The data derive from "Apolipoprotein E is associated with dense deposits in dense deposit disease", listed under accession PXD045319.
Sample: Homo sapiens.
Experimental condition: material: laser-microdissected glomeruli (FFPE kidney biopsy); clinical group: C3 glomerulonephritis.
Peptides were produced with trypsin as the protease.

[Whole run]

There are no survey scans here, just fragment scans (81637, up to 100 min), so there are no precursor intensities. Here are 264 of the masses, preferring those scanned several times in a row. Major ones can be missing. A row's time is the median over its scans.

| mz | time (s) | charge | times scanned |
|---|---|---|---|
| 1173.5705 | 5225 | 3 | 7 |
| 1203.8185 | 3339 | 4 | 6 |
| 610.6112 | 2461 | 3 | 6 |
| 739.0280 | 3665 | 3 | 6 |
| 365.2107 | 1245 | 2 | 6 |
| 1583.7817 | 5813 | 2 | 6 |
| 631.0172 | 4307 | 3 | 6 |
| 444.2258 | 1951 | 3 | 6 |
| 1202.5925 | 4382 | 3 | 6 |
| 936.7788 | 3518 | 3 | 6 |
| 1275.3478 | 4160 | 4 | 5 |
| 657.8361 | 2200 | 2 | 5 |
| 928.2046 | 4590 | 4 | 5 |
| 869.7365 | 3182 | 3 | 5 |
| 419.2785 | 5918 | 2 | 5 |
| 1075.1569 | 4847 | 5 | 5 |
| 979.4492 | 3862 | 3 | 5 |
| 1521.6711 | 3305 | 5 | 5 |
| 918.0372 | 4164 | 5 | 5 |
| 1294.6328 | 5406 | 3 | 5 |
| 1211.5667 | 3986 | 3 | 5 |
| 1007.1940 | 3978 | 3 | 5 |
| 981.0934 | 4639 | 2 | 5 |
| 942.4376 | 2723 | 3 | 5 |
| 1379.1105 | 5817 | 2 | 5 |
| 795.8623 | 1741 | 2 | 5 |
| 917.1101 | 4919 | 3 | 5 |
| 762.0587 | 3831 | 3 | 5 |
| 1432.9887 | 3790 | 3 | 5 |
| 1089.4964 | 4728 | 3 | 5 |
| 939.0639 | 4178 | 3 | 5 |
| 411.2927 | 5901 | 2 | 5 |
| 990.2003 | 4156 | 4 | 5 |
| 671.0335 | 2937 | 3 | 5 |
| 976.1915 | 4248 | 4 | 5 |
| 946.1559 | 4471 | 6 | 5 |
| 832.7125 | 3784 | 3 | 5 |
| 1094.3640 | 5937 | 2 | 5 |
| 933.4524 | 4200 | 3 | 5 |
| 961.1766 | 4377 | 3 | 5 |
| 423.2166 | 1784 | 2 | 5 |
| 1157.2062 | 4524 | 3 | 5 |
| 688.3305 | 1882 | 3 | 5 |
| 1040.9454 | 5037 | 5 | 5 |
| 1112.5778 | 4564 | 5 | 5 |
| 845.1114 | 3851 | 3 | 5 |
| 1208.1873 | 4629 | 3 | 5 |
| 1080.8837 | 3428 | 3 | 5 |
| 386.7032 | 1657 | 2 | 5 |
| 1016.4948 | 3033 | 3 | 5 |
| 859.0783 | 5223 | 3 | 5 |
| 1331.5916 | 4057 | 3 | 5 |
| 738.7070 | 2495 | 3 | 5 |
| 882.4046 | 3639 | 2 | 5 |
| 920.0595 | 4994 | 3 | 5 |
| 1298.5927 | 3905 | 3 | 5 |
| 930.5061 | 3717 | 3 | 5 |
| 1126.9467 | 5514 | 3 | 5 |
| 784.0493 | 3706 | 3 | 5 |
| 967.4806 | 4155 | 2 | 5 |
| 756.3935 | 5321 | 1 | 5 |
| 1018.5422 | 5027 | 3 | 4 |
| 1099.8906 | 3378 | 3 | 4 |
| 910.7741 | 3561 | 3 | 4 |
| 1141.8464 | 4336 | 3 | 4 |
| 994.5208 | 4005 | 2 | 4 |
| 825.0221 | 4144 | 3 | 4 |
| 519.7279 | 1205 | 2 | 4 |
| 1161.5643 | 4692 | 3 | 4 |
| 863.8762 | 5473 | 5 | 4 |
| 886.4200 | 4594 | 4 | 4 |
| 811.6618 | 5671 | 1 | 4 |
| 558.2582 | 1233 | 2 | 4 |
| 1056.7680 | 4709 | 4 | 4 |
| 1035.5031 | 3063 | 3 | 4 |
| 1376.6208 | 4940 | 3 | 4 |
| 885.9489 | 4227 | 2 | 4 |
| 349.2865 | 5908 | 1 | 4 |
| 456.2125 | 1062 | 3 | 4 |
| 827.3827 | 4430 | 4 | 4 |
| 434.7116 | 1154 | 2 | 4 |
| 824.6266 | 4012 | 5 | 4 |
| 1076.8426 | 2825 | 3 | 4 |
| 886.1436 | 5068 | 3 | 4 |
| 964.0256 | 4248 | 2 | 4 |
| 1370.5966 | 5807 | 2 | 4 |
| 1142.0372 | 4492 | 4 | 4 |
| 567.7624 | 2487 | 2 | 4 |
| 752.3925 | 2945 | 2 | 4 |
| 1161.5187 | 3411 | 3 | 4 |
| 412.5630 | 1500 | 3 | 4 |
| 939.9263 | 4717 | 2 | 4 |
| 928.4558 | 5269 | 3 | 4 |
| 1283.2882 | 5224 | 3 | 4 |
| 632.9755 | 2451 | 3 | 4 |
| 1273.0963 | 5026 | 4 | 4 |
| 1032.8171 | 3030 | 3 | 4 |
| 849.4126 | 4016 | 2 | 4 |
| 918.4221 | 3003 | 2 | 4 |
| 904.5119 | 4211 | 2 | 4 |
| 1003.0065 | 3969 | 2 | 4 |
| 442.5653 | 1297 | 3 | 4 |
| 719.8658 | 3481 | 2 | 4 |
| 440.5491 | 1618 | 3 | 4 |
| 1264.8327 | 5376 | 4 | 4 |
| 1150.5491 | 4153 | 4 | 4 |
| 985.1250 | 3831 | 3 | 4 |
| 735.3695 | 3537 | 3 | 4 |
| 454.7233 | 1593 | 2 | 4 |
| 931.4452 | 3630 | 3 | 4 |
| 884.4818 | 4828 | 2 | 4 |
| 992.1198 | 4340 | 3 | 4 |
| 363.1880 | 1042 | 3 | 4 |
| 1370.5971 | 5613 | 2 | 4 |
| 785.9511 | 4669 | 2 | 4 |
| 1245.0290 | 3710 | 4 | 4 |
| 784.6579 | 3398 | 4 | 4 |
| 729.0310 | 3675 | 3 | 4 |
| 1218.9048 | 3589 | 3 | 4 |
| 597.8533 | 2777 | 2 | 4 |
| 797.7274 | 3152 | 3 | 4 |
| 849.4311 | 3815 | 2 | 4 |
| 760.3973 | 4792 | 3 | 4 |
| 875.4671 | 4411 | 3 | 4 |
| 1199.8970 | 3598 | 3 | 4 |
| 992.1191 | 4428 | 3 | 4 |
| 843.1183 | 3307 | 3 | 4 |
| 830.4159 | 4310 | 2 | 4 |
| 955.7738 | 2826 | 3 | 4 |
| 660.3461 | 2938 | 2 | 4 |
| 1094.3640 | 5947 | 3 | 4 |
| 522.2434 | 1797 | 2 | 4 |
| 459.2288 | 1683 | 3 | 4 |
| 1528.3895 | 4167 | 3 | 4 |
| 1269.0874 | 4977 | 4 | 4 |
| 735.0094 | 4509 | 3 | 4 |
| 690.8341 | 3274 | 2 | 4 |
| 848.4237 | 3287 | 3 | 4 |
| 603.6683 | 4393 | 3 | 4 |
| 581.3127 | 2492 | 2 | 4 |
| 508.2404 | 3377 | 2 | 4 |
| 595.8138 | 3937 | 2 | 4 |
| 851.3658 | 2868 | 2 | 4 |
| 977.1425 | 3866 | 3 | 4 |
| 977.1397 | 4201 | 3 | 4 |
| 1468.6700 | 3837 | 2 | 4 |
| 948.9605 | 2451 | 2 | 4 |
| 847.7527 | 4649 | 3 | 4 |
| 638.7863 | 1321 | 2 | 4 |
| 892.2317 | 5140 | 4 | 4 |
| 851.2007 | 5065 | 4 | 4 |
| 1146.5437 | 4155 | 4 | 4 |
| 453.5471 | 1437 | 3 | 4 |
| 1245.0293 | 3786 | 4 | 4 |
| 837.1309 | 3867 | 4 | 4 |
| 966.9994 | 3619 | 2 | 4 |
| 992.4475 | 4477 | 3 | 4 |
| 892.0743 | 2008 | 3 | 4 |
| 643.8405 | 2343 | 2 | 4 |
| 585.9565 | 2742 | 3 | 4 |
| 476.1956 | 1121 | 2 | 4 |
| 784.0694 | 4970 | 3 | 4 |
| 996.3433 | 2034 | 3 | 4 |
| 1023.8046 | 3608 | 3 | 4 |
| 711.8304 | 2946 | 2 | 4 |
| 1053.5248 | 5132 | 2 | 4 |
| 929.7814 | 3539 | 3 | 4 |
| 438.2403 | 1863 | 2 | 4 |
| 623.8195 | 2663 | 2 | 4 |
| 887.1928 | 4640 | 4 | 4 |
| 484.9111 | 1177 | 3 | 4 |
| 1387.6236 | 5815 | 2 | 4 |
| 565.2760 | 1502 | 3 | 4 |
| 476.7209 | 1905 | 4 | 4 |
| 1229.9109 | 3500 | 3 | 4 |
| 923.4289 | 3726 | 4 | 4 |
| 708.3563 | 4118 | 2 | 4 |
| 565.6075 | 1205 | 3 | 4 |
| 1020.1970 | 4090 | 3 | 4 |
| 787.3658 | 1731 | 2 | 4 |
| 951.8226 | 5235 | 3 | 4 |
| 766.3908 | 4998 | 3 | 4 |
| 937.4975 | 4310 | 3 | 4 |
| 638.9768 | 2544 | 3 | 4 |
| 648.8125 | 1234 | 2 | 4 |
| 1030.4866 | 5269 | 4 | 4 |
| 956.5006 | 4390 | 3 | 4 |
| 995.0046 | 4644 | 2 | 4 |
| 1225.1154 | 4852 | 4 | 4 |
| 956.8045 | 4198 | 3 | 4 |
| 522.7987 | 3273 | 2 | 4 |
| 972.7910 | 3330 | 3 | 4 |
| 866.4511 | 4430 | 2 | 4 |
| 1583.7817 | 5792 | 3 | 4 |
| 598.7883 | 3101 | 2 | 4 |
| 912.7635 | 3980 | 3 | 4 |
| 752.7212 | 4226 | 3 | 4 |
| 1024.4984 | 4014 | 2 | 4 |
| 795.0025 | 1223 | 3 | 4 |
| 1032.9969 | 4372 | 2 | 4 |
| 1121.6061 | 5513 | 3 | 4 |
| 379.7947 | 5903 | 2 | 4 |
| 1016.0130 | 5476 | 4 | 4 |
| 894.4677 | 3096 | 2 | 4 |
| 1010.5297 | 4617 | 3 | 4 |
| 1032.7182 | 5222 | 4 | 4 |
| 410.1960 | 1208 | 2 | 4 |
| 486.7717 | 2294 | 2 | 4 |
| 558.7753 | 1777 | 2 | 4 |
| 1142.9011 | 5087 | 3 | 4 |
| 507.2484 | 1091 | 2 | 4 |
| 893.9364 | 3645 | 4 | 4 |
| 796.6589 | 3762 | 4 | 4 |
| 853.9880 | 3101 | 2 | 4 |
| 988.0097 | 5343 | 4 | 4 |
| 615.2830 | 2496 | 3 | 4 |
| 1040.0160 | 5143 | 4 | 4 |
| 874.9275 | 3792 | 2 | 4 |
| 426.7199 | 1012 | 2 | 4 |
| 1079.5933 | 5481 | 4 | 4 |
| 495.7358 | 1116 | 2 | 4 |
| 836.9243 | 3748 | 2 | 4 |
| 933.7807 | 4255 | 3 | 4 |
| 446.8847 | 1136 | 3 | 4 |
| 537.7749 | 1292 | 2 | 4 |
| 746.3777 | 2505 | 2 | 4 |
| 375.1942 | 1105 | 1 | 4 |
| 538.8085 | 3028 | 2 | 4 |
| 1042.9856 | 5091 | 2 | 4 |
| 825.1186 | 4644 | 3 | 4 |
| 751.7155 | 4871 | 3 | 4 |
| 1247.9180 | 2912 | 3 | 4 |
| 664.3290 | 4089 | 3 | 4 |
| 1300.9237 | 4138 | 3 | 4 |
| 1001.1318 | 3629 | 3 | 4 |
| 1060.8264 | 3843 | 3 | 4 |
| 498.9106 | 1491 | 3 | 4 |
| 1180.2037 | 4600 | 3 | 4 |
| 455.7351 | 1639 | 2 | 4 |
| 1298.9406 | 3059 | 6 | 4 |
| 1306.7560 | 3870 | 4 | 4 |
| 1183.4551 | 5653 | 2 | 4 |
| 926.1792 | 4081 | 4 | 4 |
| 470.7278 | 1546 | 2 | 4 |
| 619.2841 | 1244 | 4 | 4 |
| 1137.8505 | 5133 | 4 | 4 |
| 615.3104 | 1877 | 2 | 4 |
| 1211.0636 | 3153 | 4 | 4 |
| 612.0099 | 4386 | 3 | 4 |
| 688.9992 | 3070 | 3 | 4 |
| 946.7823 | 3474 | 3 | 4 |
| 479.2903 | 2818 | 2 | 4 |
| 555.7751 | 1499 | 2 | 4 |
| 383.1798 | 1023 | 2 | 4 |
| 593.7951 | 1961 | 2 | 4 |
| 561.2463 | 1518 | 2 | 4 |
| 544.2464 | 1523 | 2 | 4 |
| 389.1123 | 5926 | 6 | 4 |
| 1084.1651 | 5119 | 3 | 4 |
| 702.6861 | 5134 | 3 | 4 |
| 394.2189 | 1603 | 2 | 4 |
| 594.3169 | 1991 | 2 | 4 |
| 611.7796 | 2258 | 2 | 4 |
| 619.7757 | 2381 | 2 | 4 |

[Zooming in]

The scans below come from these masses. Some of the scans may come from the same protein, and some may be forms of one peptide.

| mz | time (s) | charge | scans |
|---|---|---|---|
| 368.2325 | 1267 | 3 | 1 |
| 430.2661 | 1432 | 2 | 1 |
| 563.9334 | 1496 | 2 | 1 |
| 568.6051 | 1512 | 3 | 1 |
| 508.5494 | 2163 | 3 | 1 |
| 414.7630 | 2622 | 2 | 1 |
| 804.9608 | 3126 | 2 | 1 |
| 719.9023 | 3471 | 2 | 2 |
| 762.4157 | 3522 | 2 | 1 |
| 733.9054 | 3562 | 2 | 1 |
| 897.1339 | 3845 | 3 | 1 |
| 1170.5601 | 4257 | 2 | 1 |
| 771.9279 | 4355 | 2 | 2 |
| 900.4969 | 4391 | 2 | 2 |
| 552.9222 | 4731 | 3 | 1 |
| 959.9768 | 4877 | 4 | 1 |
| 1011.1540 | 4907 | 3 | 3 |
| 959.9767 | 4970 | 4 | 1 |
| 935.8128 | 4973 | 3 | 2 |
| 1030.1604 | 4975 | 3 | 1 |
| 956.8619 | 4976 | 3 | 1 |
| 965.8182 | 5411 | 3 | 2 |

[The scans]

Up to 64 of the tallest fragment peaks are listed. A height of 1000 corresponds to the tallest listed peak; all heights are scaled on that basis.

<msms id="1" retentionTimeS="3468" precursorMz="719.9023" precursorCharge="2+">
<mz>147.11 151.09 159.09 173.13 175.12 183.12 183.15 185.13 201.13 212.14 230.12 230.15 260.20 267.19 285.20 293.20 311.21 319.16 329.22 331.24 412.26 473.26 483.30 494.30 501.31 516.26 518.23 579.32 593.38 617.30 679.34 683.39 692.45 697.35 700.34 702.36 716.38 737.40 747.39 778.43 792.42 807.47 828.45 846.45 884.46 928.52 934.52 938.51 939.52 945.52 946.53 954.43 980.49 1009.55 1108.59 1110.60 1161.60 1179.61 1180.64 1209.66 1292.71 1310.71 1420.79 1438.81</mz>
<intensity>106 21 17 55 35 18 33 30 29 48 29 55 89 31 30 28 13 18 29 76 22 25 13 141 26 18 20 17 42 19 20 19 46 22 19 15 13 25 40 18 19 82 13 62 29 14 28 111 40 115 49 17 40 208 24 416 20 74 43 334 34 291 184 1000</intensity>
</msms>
Annotated peaks: [(147.11, "y1 +K"), (260.20, "y2 +L"), (331.24, "y3 +A"), (494.30, "y4 +Y"), (593.38, "y5 +V"), (692.45, "y6 +V"), (807.47, "y7 +D"), (938.51, "y8 +M"), (1009.55, "y9 +A"), (1110.60, "y10 +T"), (1209.66, "y11 +V"), (1310.71, "y12 +T"), (230.15, "b2 +KT"), (329.22, "b3 +V"), (501.31, "b5 +TA"), (747.39, "b7 +MD"), (846.45, "b8 +V"), (945.52, "b9 +V"), (473.26, "b9²⁺"), (1108.59, "b10 +Y"), (1179.61, "b11 +A"), (1292.71, "b12 +L"), (212.14, "b2-H2O"), (311.21, "b3-H2O"), (412.26, "b4-H2O"), (483.30, "b5-H2O"), (828.45, "b8-H2O"), (1161.60, "b11-H2O"), (1438.81, "precursor"), (173.13, "internal TV-CO"), (183.12, "internal TV-H2O"), (185.13, "internal AL"), (201.13, "internal TV")]
Match: KTVTAMDVVYALK
Assignment confidence: confident, 99%
Competing matches: none found
Protein: Histone H4 (H4C1, P62805)

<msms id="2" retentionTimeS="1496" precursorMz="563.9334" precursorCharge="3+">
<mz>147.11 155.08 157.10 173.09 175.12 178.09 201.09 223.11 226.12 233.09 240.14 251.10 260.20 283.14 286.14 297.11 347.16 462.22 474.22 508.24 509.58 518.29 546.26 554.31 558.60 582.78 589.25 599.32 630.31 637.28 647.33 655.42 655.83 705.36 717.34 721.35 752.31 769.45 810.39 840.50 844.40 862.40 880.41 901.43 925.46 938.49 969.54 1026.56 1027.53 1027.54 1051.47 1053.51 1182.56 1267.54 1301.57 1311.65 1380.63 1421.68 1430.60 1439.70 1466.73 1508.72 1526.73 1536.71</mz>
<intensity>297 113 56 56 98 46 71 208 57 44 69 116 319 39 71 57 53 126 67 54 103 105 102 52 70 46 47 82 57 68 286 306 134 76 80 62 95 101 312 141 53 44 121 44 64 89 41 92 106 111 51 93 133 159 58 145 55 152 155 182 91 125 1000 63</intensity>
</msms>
Annotated peaks: [(147.11, "y1 +K"), (260.20, "y2 +I"), (518.29, "y4 +EE"), (647.33, "y5 +E"), (810.39, "y6 +Y"), (938.49, "y7 +K"), (1053.51, "y8 +D"), (1182.56, "y9 +E"), (655.83, "y10²⁺ +K"), (1439.70, "y11 +E"), (1526.73, "y12 +S"), (509.58, "y12³⁺"), (251.10, "b2 +YS"), (508.24, "b4 +EK"), (637.28, "b5 +E"), (752.31, "b6 +D"), (880.41, "b7 +K"), (1301.57, "b10 +YEE"), (1430.60, "b11 +E"), (630.31, "y5-NH3"), (582.78, "y9-H2O²⁺"), (1421.68, "y11-H2O"), (1508.72, "y12-H2O"), (233.09, "b2-H2O"), (862.40, "b7-H2O"), (223.11, "a2"), (474.22, "internal SEKE")]
Match: YSEKEDKYEEEIK
Assignment confidence: confident, 99%
Competing matches: none found
Protein: Tropomyosin alpha-4 chain (TPM4, P67936)

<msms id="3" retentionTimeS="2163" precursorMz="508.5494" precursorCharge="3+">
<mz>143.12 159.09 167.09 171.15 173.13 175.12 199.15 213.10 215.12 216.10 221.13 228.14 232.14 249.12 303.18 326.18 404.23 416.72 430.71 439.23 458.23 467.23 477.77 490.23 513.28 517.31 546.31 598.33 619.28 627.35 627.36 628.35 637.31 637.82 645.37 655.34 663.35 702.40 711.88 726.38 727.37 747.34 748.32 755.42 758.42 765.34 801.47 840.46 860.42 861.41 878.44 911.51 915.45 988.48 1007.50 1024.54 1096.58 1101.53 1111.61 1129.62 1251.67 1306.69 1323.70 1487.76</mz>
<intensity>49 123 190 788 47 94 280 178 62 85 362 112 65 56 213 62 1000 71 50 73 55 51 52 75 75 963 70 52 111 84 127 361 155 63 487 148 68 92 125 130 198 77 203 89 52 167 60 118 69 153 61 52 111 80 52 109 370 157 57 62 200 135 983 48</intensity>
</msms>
Annotated peaks: no ion series assigned
Match: unassigned

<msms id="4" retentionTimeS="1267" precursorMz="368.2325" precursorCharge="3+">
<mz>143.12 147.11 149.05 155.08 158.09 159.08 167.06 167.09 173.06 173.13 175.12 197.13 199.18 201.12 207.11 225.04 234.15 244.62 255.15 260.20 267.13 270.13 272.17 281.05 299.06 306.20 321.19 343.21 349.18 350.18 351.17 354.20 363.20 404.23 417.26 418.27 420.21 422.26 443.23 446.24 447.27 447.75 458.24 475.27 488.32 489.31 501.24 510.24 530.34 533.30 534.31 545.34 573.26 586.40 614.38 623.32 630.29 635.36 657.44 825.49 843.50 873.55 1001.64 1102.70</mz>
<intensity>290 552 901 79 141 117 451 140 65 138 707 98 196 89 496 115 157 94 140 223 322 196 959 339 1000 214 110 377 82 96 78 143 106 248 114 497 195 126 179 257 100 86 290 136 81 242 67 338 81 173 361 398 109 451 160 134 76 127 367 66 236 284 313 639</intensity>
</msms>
Annotated peaks: [(147.11, "y1 +K"), (260.20, "y2 +L"), (418.27, "y4 +SA"), (489.31, "y5 +A"), (873.55, "y8 +K[+14.0157]EL"), (1001.64, "y9 +K"), (343.21, "b6²⁺"), (843.50, "b8 +SA"), (422.26, "b8²⁺"), (201.12, "y4-NH3²⁺"), (825.49, "b8-H2O")]
Match: TKK[+14.0157]ELASALK
Assignment confidence: likely, 65%
Competing matches: TKKE[+14.0157]LASALK - unlikely, 15%; TK[+14.0157]KELASALK - unlikely, 5%
Too few site-determining ions to place the modification firmly.
Protein: Annexin A2 (ANXA2, P07355) (or a close relative)

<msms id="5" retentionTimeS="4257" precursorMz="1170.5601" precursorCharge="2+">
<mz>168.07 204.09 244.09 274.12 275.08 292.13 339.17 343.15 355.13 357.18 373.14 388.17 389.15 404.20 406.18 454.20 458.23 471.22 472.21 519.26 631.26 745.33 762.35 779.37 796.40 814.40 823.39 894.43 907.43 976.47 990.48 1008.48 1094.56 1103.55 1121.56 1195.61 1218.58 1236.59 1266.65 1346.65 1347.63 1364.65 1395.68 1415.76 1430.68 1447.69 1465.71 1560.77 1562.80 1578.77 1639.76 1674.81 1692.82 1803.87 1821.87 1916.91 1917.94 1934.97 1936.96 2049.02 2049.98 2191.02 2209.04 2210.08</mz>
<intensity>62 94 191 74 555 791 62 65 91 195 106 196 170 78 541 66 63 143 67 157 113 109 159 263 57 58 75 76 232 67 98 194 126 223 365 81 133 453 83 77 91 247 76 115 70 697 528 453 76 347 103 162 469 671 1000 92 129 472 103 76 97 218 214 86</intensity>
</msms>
Annotated peaks: [(292.13, "y2 +C[+57.0215]I"), (406.18, "y3 +N"), (519.26, "y4 +L"), (762.35, "y6 +NE"), (976.47, "y8 +TL"), (373.14, "b3 +EEN"), (472.21, "b4 +V"), (779.37, "b7 +GLH"), (907.43, "b8 +Q"), (1008.48, "b9 +T"), (1121.56, "b10 +L"), (1236.59, "b11 +D"), (1364.65, "b12 +Q"), (1465.71, "b13 +T"), (1578.77, "b14 +L"), (1692.82, "b15 +N"), (1821.87, "b16 +E"), (1934.97, "b17 +L"), (2049.02, "b18 +N"), (2209.04, "b19 +C[+57.0215]"), (274.12, "y2-H2O"), (388.17, "y3-H2O"), (389.15, "y3-NH3"), (631.26, "y5-NH3"), (745.33, "y6-NH3"), (355.13, "b3-H2O"), (454.20, "b4-H2O"), (990.48, "b9-H2O"), (1103.55, "b10-H2O"), (1218.58, "b11-H2O"), (1346.65, "b12-H2O"), (1347.63, "b12-NH3"), (1447.69, "b13-H2O"), (1560.77, "b14-H2O"), (1674.81, "b15-H2O"), (1803.87, "b16-H2O"), (1916.91, "b17-H2O"), (1917.94, "b17-NH3"), (2191.02, "b19-H2O"), (244.09, "internal EN"), (275.08, "internal NC[+57.0215]"), (357.18, "internal LDQ"), (458.23, "internal QTLD"), (471.22, "internal NELN")]
Match: EENVGLHQTLDQTLNELNC[+57.0215]I
Assignment confidence: confident, 99%
Competing matches: none found
Protein: Tropomyosin alpha-4 chain (TPM4, P67936)

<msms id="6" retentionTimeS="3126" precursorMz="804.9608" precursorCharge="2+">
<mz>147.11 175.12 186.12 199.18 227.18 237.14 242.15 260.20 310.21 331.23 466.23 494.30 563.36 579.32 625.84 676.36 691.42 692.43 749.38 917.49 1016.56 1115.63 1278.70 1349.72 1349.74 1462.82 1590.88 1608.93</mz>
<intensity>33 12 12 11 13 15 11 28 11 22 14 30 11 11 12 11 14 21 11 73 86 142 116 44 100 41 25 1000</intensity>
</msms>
Annotated peaks: [(147.11, "y1 +K"), (260.20, "y2 +L"), (331.23, "y3 +A"), (494.30, "y4 +Y"), (692.43, "y6 +VV"), (917.49, "b8"), (1016.56, "b9 +V"), (1115.63, "b10 +V"), (1278.70, "b11 +Y"), (1349.72, "b12 +A"), (1462.82, "b13 +L"), (1608.93, "precursor")]
Match: RK[+14.0157]TVTAMDVVYALK
Assignment confidence: unlikely, 30%
Competing matches: RKTVTAMD[+14.0157]VVYALK - unlikely, 5%; other - likely, 65%
Too few site-determining ions to place the modification firmly.
Protein: Histone H4 (H4C1, P62805), if the peptide is right

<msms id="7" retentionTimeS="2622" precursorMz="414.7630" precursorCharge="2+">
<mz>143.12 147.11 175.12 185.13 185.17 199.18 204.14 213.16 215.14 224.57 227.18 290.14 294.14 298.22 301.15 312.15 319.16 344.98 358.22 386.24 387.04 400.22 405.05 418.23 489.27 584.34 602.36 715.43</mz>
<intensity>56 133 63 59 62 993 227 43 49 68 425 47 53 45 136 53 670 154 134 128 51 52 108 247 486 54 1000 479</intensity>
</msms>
Annotated peaks: [(147.11, "y1 +K"), (204.14, "y2 +G"), (319.16, "y3 +N[+0.9840]"), (418.23, "y4 +V"), (489.27, "y5 +A"), (602.36, "y6 +L"), (715.43, "y7 +L"), (227.18, "b2 +IL"), (301.15, "y3-H2O"), (400.22, "y4-H2O"), (199.18, "a2"), (185.13, "internal LA"), (298.22, "internal LLA")]
Match: ILLAVN[+0.9840]GK
Assignment confidence: probable, 85%
Competing matches: LLLAPSSK - unlikely, 10%
Different peptides fit this precursor.
Protein: Membrane-associated progesterone receptor component 2 (PGRMC2, O15173)

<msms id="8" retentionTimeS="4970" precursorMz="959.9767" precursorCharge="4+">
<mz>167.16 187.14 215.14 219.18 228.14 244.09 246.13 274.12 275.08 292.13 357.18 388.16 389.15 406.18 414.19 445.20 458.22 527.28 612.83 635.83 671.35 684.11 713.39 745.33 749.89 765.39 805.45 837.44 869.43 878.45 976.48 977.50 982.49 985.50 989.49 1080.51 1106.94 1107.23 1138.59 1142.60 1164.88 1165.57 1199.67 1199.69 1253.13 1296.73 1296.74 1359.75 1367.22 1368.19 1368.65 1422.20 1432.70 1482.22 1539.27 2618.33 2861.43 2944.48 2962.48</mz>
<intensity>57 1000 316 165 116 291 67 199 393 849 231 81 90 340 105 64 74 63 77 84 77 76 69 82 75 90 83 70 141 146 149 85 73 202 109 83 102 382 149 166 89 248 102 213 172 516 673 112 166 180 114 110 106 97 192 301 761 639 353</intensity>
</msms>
Annotated peaks: [(292.13, "y2 +C[+57.0215]I"), (406.18, "y3 +N"), (976.48, "y8"), (215.14, "b2 +TI"), (445.20, "b4 +DD"), (878.45, "b15²⁺"), (1138.59, "b20²⁺"), (1253.13, "b22²⁺ +QT"), (2618.33, "b23 +L"), (1367.22, "b24²⁺ +D"), (2861.43, "b25 +Q"), (2962.48, "b26 +T"), (274.12, "y2-H2O"), (389.15, "y3-NH3"), (745.33, "y6-NH3"), (869.43, "b15-H2O²⁺"), (1422.20, "b25-H2O²⁺"), (2944.48, "b26-H2O"), (187.14, "a2"), (228.14, "internal LN"), (244.09, "internal EN"), (275.08, "internal NC[+57.0215]"), (357.18, "internal LDQ"), (458.22, "internal AKEE")]
Match: TIDDLEEK[+42.0106]LAQAKEENVGLHQTLDQTLNELNC[+57.0215]I
Assignment confidence: unlikely, 25%
Competing matches: TIDDLEEKLAQAK[+42.0106]EENVGLHQTLDQTLNELNC[+57.0215]I - unlikely, 10%; other - likely, 65%
Too few site-determining ions to place the modification firmly.
Protein: Tropomyosin alpha-4 chain (TPM4, P67936), if the peptide is right

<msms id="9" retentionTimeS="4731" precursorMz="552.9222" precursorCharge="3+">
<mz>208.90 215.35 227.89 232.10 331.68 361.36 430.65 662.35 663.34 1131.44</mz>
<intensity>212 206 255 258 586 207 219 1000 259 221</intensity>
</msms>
Annotated peaks: no ion series assigned
Match: no confident match

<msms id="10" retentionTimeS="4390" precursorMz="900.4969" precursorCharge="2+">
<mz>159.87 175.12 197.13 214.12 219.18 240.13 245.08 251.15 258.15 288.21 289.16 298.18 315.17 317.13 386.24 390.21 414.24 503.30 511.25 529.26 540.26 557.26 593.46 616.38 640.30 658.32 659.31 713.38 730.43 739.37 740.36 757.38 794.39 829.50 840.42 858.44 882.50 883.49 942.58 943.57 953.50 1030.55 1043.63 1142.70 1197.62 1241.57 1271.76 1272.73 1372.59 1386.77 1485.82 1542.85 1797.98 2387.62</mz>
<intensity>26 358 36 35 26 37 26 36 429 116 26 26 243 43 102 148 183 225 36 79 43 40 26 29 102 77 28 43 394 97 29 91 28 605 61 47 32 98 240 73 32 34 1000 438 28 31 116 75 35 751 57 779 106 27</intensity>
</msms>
Annotated peaks: [(175.12, "y1 +R"), (289.16, "y2 +N"), (390.21, "y3 +T"), (503.30, "y4 +L"), (616.38, "y5 +I"), (730.43, "y6 +N"), (829.50, "y7 +V"), (942.58, "y8 +I"), (1043.63, "y9 +T"), (1142.70, "y10 +V"), (1271.76, "y11 +E"), (1386.77, "y12 +D"), (1485.82, "y13 +V"), (1542.85, "y14 +G"), (258.15, "b2 +TK[+27.9949]"), (315.17, "b3 +G"), (414.24, "b4 +V"), (529.26, "b5 +D"), (658.32, "b6 +E"), (757.38, "b7 +V"), (858.44, "b8 +T"), (240.13, "b2-H2O"), (511.25, "b5-H2O"), (640.30, "b6-H2O"), (739.37, "b7-H2O"), (740.36, "b7-NH3"), (840.42, "b8-H2O"), (953.50, "b9-H2O"), (386.24, "a4"), (214.12, "internal K[+27.9949]G"), (245.08, "internal DE")]
Match: TK[+27.9949]GVDEVTIVNILTNR
Assignment confidence: probable, 85%
Competing matches: [+27.9949]-TKGVDEVTIVNILTNR - unlikely, 5%
Too few site-determining ions to place the modification firmly.
Protein: Annexin A2 (ANXA2, P07355)

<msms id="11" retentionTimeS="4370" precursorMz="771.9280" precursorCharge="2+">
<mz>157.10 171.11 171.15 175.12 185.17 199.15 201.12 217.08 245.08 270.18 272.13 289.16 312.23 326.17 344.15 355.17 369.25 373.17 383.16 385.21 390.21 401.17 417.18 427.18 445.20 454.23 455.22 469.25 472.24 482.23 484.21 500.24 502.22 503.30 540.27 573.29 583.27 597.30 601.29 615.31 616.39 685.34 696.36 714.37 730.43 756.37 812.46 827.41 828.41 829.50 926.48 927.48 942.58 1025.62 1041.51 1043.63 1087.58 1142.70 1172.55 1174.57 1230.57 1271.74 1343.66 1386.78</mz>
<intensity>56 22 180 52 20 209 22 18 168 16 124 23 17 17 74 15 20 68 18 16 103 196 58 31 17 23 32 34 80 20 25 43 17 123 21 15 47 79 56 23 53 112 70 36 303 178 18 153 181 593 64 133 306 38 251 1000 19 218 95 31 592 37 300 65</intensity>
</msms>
Against scan 10, this peptide measures about 257.14 Da lighter. The peaks in common include that scan's y5, y6, y7, y8, y9, y10, y11 and y12. Shifted by that mass: scan 10's b4 to 157.10 (b2 here), b5 to 272.13 (b3 here), b6 to 401.17 (b4 here), b7 to 500.24 (b5 here), b8 to 601.29 (b6 here).
Annotated peaks: [(175.12, "y1 +R"), (289.16, "y2 +N"), (390.21, "y3 +T"), (503.30, "y4 +L"), (616.39, "y5 +I"), (730.43, "y6 +N"), (829.50, "y7 +V"), (942.58, "y8 +I"), (1043.63, "y9 +T"), (1142.70, "y10 +V"), (1271.74, "y11 +E"), (1386.78, "y12 +D"), (157.10, "b2 +GV"), (272.13, "b3 +D"), (401.17, "b4 +E"), (500.24, "b5 +V"), (601.29, "b6 +T"), (714.37, "b7 +I"), (927.48, "b9 +VN"), (812.46, "y7-NH3"), (1025.62, "y9-H2O"), (383.16, "b4-H2O"), (482.23, "b5-H2O"), (583.27, "b6-H2O"), (696.36, "b7-H2O"), (373.17, "a4"), (472.24, "a5"), (573.29, "a6"), (201.12, "internal VT"), (217.08, "internal DE-CO"), (245.08, "internal DE"), (344.15, "internal VDE"), (445.20, "internal DEVT")]
Match: GVDEVTIVNILTNR
Assignment confidence: confident, 99%
Competing matches: none found
Protein: Annexin A2 (ANXA2, P07355)
Another precursor seems to contribute: VVIGMDVAASEFFR/2 at m/z 770.90, with b2 199.15, b3 312.23, b4 369.25, y5 685.34, y6 756.37, y7 827.41, y8 926.48, y9 1041.51, y10 1172.55

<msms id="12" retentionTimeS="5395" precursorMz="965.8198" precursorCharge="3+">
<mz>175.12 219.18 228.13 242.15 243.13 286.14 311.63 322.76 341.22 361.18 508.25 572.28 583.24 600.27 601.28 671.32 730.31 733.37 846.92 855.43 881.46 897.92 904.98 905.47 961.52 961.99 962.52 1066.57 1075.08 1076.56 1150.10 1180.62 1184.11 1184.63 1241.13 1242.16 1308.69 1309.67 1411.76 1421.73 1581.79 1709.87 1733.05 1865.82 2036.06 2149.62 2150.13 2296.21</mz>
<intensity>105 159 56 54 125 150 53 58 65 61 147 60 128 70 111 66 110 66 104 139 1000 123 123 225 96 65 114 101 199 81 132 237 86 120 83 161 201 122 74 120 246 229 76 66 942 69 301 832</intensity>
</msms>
Annotated peaks: [(175.12, "y1 +R"), (361.18, "y3 +AD"), (508.25, "y4 +F"), (671.32, "y5 +Y"), (881.46, "y7 +PL"), (1066.57, "y8 +K[+57.0215]"), (1180.62, "y9 +N"), (1308.69, "y10 +Q"), (1421.73, "y11 +I"), (1581.79, "y12 +C[+57.0215]"), (1709.87, "y13 +Q"), (855.43, "y13²⁺"), (904.98, "y14²⁺ +V"), (961.52, "y15²⁺ +L"), (2036.06, "y16 +N"), (1075.08, "y17²⁺ +L"), (2296.21, "y18 +F"), (1184.11, "y19²⁺ +A"), (1241.13, "y20²⁺ +N"), (286.14, "b3 +GDL"), (600.27, "b6 +ENA"), (846.92, "y13-NH3²⁺"), (583.24, "b6-NH3"), (730.31, "b7-NH3"), (228.13, "internal LN"), (242.15, "internal IQ"), (243.13, "internal LE"), (341.22, "internal LNL")]
Match: GDLENAFLNLVQC[+57.0215]IQNK[+57.0215]PLYFADR
Assignment confidence: likely, 75%
Competing matches: other - unlikely, 25%
Protein: Annexin A2 (ANXA2, P07355), if the peptide is right

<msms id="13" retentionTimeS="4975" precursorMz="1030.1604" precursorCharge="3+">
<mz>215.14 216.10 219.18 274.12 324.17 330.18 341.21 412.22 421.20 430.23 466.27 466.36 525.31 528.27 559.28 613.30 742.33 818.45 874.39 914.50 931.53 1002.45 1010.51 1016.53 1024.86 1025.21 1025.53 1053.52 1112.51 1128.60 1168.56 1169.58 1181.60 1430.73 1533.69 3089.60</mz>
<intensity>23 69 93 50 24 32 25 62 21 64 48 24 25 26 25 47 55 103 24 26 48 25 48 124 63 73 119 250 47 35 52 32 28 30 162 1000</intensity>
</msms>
Annotated peaks: [(742.33, "y6"), (1053.52, "y9 +PTI"), (1168.56, "y10 +D"), (1533.69, "y13 +SDY"), (216.10, "b2 +[+57.0215]-SA"), (430.23, "b4 +LT"), (818.45, "b7 +IQF"), (931.53, "b8 +I"), (412.22, "b4-H2O"), (525.31, "b5-H2O"), (914.50, "b8-NH3"), (1128.60, "b10-H2O")]
Match: [+57.0215]-SALTIQFIQSYFVSDYDPTIEDSYTK
Assignment confidence: unlikely, 35%
Competing matches: other - likely, 65%
Protein: Ras-related protein R-Ras (RRAS, P10301), if the peptide is right

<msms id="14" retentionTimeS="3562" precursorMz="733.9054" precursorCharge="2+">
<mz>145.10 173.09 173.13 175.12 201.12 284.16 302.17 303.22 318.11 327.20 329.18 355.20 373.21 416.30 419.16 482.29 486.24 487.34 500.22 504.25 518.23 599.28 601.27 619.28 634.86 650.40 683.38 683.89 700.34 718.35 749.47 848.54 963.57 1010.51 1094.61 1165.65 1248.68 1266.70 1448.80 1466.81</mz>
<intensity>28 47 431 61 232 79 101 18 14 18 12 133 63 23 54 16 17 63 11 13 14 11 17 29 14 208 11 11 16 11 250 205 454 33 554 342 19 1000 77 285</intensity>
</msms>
Annotated peaks: [(175.12, "y1 +R"), (303.22, "y2 +K"), (416.30, "y3 +L"), (487.34, "y4 +A"), (650.40, "y5 +Y"), (749.47, "y6 +V"), (848.54, "y7 +V"), (963.57, "y8 +D"), (482.29, "y8²⁺"), (1094.61, "y9 +M"), (1165.65, "y10 +A"), (1266.70, "y11 +T"), (201.12, "b2 +TV"), (302.17, "b3 +T"), (373.21, "b4 +A"), (504.25, "b5 +M"), (619.28, "b6 +D"), (718.35, "b7 +V"), (1248.68, "y11-H2O"), (284.16, "b3-H2O"), (355.20, "b4-H2O"), (486.24, "b5-H2O"), (601.27, "b6-H2O"), (700.34, "b7-H2O"), (173.13, "a2"), (1466.81, "precursor"), (145.10, "internal TA-CO"), (173.09, "internal TA"), (318.11, "internal AMD"), (419.16, "internal TAMD")]
Match: TVTAMDVVYALKR
Assignment confidence: confident, 99%
Competing matches: none found
Protein: Histone H4 (H4C1, P62805)

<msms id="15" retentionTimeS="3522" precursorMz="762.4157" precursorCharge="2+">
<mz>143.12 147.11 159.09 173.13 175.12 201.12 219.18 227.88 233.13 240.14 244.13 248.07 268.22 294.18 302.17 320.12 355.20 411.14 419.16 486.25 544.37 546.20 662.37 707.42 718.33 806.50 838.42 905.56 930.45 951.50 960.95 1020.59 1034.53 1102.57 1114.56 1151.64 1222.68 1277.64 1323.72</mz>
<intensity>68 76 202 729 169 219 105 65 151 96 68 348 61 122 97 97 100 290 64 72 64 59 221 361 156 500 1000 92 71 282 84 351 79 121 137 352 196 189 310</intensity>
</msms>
Compared with scan 14, the neutral mass is about 57.02 Da heavier. Shared peaks include that scan's b2, b3 and y1. Moved by the same mass: scan 14's y4 to 544.37, y5 to 707.42, y6 to 806.50, y7 to 905.56, y8 to 1020.59.
Annotated peaks: [(175.12, "y1 +R"), (544.37, "y4 +ALK[+57.0215]"), (707.42, "y5 +Y"), (806.50, "y6 +V"), (905.56, "y7 +V"), (1020.59, "y8 +D"), (1151.64, "y9 +M"), (1222.68, "y10 +A"), (1323.72, "y11 +T"), (662.37, "y11²⁺"), (201.12, "b2 +TV"), (302.17, "b3 +T"), (355.20, "b4-H2O"), (486.25, "b5-H2O"), (173.13, "a2"), (419.16, "internal TAMD")]
Match: TVTAMDVVYALK[+57.0215]R
Assignment confidence: likely, 70%
Competing matches: other - unlikely, 30%
Protein: Histone H4 (H4C1, P62805), if the peptide is right

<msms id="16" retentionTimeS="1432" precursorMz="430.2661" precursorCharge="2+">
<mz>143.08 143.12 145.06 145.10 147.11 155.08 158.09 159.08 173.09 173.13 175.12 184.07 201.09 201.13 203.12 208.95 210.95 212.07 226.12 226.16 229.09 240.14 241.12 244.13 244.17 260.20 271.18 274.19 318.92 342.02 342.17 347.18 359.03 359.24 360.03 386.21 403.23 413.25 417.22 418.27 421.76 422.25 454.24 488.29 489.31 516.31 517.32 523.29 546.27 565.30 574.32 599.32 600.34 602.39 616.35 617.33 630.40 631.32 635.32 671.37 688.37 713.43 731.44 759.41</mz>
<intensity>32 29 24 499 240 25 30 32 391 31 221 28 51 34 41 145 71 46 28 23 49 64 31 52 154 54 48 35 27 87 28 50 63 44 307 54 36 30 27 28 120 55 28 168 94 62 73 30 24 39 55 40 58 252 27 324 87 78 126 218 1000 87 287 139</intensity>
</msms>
Annotated peaks: [(147.11, "y1 +K"), (260.20, "y2 +L"), (418.27, "y4 +SA"), (489.31, "y5 +A"), (602.39, "y6 +L"), (731.44, "y7 +E"), (600.34, "b6"), (713.43, "b7 +L"), (201.13, "y4-NH3²⁺"), (240.14, "b2-H2O"), (241.12, "b2-NH3"), (421.76, "precursor-NH3²⁺")]
Match: KELASALK
Assignment confidence: probable, 95%
Competing matches: none found
Protein: Annexin A2 (ANXA2, P07355) (or a close relative)
Another precursor seems to contribute: TAAEEALR/2 at m/z 430.73, with b2 173.09, y1 175.12, b3 244.13, y3 359.24, y4 488.29, y5 617.33, y6 688.37, y7 759.41

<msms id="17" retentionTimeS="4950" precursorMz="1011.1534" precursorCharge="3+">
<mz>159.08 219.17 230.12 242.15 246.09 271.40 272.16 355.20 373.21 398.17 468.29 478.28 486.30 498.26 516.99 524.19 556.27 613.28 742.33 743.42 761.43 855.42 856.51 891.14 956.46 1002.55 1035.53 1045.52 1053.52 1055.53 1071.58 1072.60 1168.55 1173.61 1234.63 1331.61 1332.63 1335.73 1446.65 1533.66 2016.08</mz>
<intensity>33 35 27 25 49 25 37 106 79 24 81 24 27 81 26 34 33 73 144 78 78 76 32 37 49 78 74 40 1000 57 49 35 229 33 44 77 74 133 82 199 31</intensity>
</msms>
Annotated peaks: [(498.26, "y4"), (613.28, "y5 +D"), (742.33, "y6 +E"), (855.42, "y7 +I"), (956.46, "y8 +T"), (1053.52, "y9 +P"), (1168.55, "y10 +D"), (1331.61, "y11 +Y"), (1446.65, "y12 +D"), (1533.66, "y13 +S"), (159.08, "b2 +SA"), (272.16, "b3 +L"), (373.21, "b4 +T"), (486.30, "b5 +I"), (761.43, "b7 +QF"), (355.20, "b4-H2O"), (468.29, "b5-H2O"), (743.42, "b7-H2O"), (1071.58, "b10-H2O"), (1234.63, "b11-H2O"), (242.15, "internal IQ"), (398.17, "internal SYF"), (556.27, "internal PTIED")]
Match: SALTIQFIQSYFVSDYDPTIEDSYTK
Assignment confidence: confident, 99%
Competing matches: none found
Protein: Ras-related protein R-Ras (RRAS, P10301)

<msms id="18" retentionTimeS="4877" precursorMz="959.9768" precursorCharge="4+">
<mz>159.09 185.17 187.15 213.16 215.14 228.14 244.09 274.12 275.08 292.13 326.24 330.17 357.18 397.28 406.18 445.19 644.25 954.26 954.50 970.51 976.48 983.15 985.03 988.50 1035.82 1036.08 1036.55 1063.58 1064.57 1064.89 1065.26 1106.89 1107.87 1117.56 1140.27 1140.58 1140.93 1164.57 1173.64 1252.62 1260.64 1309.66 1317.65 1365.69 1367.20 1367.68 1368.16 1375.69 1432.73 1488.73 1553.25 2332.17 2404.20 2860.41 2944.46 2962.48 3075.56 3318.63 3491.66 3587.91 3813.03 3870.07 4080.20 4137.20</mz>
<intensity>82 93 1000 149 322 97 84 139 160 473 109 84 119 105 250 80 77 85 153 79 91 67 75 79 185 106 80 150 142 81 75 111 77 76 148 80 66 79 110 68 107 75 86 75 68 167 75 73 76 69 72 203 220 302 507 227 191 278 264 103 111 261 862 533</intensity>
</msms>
Annotated peaks: [(292.13, "y2 +C[+57.0215]I"), (406.18, "y3 +N"), (976.48, "y8"), (215.14, "b2 +TI"), (330.17, "b3 +D"), (445.19, "b4 +D"), (2404.20, "b21"), (1367.20, "b24²⁺ +TLD"), (2962.48, "b26 +QT"), (3075.56, "b27 +L"), (3318.63, "b29 +NE"), (1106.89, "b29³⁺"), (274.12, "y2-H2O"), (2944.46, "b26-H2O"), (187.15, "a2"), (357.18, "internal LDQ")]
Match: TIDDLEEK[+42.0106]LAQAKEENVGLHQTLDQTLNELNC[+57.0215]I
Assignment confidence: unlikely, 30%
Competing matches: TIDDLEEKLAQAK[+42.0106]EENVGLHQTLDQTLNELNC[+57.0215]I - unlikely, 5%; other - likely, 65%
Too few site-determining ions to place the modification firmly.
Protein: Tropomyosin alpha-4 chain (TPM4, P67936), if the peptide is right

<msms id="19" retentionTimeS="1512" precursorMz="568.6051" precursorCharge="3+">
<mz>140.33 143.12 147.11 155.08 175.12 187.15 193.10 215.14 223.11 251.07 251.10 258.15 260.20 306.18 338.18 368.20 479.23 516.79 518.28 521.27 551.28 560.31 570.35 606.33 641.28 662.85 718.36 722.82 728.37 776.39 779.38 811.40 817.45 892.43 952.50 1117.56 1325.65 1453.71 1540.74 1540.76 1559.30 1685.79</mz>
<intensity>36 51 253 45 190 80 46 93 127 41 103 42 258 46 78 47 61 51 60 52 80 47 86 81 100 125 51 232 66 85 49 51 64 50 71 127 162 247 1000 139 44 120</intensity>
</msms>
Against scan 2, the neutral mass is about 14.02 Da heavier. Shared peaks include scan 2's b2, y1, y2 and y4. Shifted by that mass, divided by the ion's charge: that scan's y7 to 952.50, y10²⁺ to 662.85, y11 to 1453.71, y12 to 1540.74.
Annotated peaks: [(147.11, "y1 +K"), (260.20, "y2 +I"), (518.28, "y4 +EE"), (952.50, "y7 +K[+14.0157]YE"), (662.85, "y10²⁺ +KED"), (1453.71, "y11 +E"), (1540.74, "y12 +S"), (251.10, "b2 +YS"), (722.82, "b11²⁺"), (718.36, "y11-H2O²⁺"), (223.11, "a2"), (258.15, "internal EK"), (306.18, "internal K[+14.0157]Y")]
Match: YSEKEDK[+14.0157]YEEEIK
Assignment confidence: possible, 55%
Competing matches: YSEKEDKYE[+14.0157]EEIK - unlikely, 15%; YSEK[+14.0157]EDKYEEEIK - unlikely, 10%; other - unlikely, 20%
Too few site-determining ions to place the modification firmly.
Protein: Tropomyosin alpha-4 chain (TPM4, P67936), if the peptide is right

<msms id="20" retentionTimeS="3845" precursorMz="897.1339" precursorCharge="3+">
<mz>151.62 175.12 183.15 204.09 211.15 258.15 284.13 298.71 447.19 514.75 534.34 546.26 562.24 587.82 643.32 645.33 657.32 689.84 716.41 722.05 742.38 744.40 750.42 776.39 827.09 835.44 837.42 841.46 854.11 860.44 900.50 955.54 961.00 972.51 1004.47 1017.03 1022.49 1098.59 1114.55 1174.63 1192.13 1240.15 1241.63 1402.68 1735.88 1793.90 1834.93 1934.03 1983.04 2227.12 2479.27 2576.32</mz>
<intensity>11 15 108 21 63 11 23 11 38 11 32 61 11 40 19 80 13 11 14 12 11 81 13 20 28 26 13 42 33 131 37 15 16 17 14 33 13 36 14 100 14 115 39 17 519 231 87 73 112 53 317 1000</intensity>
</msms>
Annotated peaks: [(175.12, "y1 +R"), (534.34, "y4 +FVL"), (835.44, "y7 +EGD"), (1174.63, "y10 +PNK"), (587.82, "y10²⁺"), (776.39, "y13²⁺ +TFE"), (1735.88, "y15 +PS"), (1834.93, "y16 +V"), (1934.03, "y17 +V"), (1017.03, "y18²⁺ +V"), (1098.59, "y19²⁺ +Y"), (2479.27, "y22 +PGE"), (1240.15, "y22²⁺"), (827.09, "y22³⁺"), (2576.32, "y23 +P"), (211.15, "b2 +LP"), (657.32, "b6"), (643.32, "y11-H2O²⁺"), (183.15, "a2"), (284.13, "internal PGE"), (447.19, "internal PGEY"), (546.26, "internal PGEYV"), (645.33, "internal PGEYVV")]
Match: LPPGEYVVVPSTFEPNKEGDFVLR
Assignment confidence: confident, 99%
Competing matches: none found
Protein: Calpain-1 catalytic subunit (CAPN1, P07384)

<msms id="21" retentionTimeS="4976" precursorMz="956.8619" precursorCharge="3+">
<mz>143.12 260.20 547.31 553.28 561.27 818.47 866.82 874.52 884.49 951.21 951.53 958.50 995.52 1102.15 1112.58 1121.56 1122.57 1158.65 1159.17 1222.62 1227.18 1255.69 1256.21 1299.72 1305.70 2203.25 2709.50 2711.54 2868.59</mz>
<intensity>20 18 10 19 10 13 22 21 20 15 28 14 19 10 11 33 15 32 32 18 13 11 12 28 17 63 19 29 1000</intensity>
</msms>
Annotated peaks: [(260.20, "y2 +LK"), (547.31, "y5 +ASE"), (1121.56, "y10"), (561.27, "y10²⁺"), (2203.25, "y20"), (1158.65, "y21²⁺ +L"), (1227.18, "y22²⁺ +H"), (1255.69, "y23²⁺ +G"), (553.28, "b6"), (995.52, "b10"), (874.52, "b17²⁺")]
Match: SALSGHLETVILGLLK[+14.0157]TPAQYDASELK
Assignment confidence: unlikely, 35%
Competing matches: other - likely, 65%
Protein: Annexin A2 (ANXA2, P07355) (or a close relative), if the peptide is right

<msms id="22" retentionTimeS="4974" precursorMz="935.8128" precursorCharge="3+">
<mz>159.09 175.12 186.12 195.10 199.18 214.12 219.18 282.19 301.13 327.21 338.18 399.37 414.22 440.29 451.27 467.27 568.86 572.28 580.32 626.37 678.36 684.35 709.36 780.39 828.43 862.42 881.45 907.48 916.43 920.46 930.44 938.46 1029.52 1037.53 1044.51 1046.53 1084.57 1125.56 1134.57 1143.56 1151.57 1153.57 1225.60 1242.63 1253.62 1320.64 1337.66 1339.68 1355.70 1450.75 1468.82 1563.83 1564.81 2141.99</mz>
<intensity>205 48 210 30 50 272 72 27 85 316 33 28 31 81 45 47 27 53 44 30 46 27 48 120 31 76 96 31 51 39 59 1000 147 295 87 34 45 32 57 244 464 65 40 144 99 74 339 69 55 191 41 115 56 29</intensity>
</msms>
Annotated peaks: [(175.12, "y1 +R"), (338.18, "y2 +Y"), (451.27, "y3 +L"), (709.36, "y5 +EE"), (780.39, "y6 +A"), (881.45, "y7 +T"), (938.46, "y8 +G"), (1037.53, "y9 +V"), (1151.57, "y10 +N"), (1337.66, "y11 +W"), (1450.75, "y12 +I"), (1563.83, "y13 +L"), (214.12, "b2 +NV"), (327.21, "b3 +L"), (440.29, "b4 +L"), (930.44, "b9"), (1143.56, "b11 +NV"), (1242.63, "b12 +V"), (920.46, "y8-H2O"), (1320.64, "y11-NH3"), (1225.60, "b12-NH3"), (186.12, "a2"), (301.13, "internal WN"), (159.09, "imm. W")]
Match: NVLLSAGC[+57.0215]DNVVLIWNVGTAEELYR
Assignment confidence: confident, 99%
Competing matches: none found
Protein: Coronin-1B (CORO1B, Q9BR76)

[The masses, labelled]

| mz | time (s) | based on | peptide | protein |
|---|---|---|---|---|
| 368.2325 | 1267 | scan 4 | TKK[+14.0157]ELASALK (site uncertain) | ANXA2 (or a close relative) |
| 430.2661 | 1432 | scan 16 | KELASALK | ANXA2 (or a close relative) |
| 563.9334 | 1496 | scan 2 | YSEKEDKYEEEIK | TPM4 |
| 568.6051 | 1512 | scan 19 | YSEKEDK[+14.0157]YEEEIK (uncertain) | TPM4, if the peptide is right |
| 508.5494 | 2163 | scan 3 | unassigned | - |
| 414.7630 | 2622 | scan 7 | ILLAVN[+0.9840]GK | PGRMC2 |
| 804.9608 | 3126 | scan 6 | RK[+14.0157]TVTAMDVVYALK (only a guess) | H4C1, if the peptide is right |
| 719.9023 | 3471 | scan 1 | KTVTAMDVVYALK | H4C1 |
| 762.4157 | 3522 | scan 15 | TVTAMDVVYALK[+57.0215]R (uncertain) | H4C1, if the peptide is right |
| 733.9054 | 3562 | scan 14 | TVTAMDVVYALKR | H4C1 |
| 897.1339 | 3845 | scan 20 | LPPGEYVVVPSTFEPNKEGDFVLR | CAPN1 |
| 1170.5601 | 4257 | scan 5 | EENVGLHQTLDQTLNELNC[+57.0215]I | TPM4 |
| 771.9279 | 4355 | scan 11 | GVDEVTIVNILTNR | ANXA2 |
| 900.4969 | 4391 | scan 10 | TK[+27.9949]GVDEVTIVNILTNR (site uncertain) | ANXA2 |
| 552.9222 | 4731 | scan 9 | unassigned | - |
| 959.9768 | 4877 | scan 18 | TIDDLEEK[+42.0106]LAQAKEENVGLHQTLDQTLNELNC[+57.0215]I (only a guess) | TPM4, if the peptide is right |
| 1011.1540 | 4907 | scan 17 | SALTIQFIQSYFVSDYDPTIEDSYTK | RRAS |
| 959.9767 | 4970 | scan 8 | TIDDLEEK[+42.0106]LAQAKEENVGLHQTLDQTLNELNC[+57.0215]I (only a guess) | TPM4, if the peptide is right |
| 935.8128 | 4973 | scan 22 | NVLLSAGC[+57.0215]DNVVLIWNVGTAEELYR | CORO1B |
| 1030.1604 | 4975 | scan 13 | [+57.0215]-SALTIQFIQSYFVSDYDPTIEDSYTK (only a guess) | RRAS, if the peptide is right |
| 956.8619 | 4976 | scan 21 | SALSGHLETVILGLLK[+14.0157]TPAQYDASELK (only a guess) | ANXA2 (or a close relative), if the peptide is right |
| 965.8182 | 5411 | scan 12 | GDLENAFLNLVQC[+57.0215]IQNK[+57.0215]PLYFADR (uncertain) | ANXA2, if the peptide is right |

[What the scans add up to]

- Scans 1 and 14: 2 peptides of Histone H4 (H4C1, P62805). These scans cover residues 80-93 of its 103 residues. Scans 6 and 15 may belong here too.
- Scans 2 and 5: 2 peptides of Tropomyosin alpha-4 chain (TPM4, P67936). These scans cover residues 178-190 and 229-248 of its 248 residues. Scans 8, 18 and 19 may belong here too.
- Scans 4, 10, 11 and 16: 4 peptides of Annexin A2 (ANXA2, P07355). These scans cover residues 48-63 and 79-88 of its 339 residues. 2 of the peptides could also come from a close relative. Scans 12 and 21 may belong here too.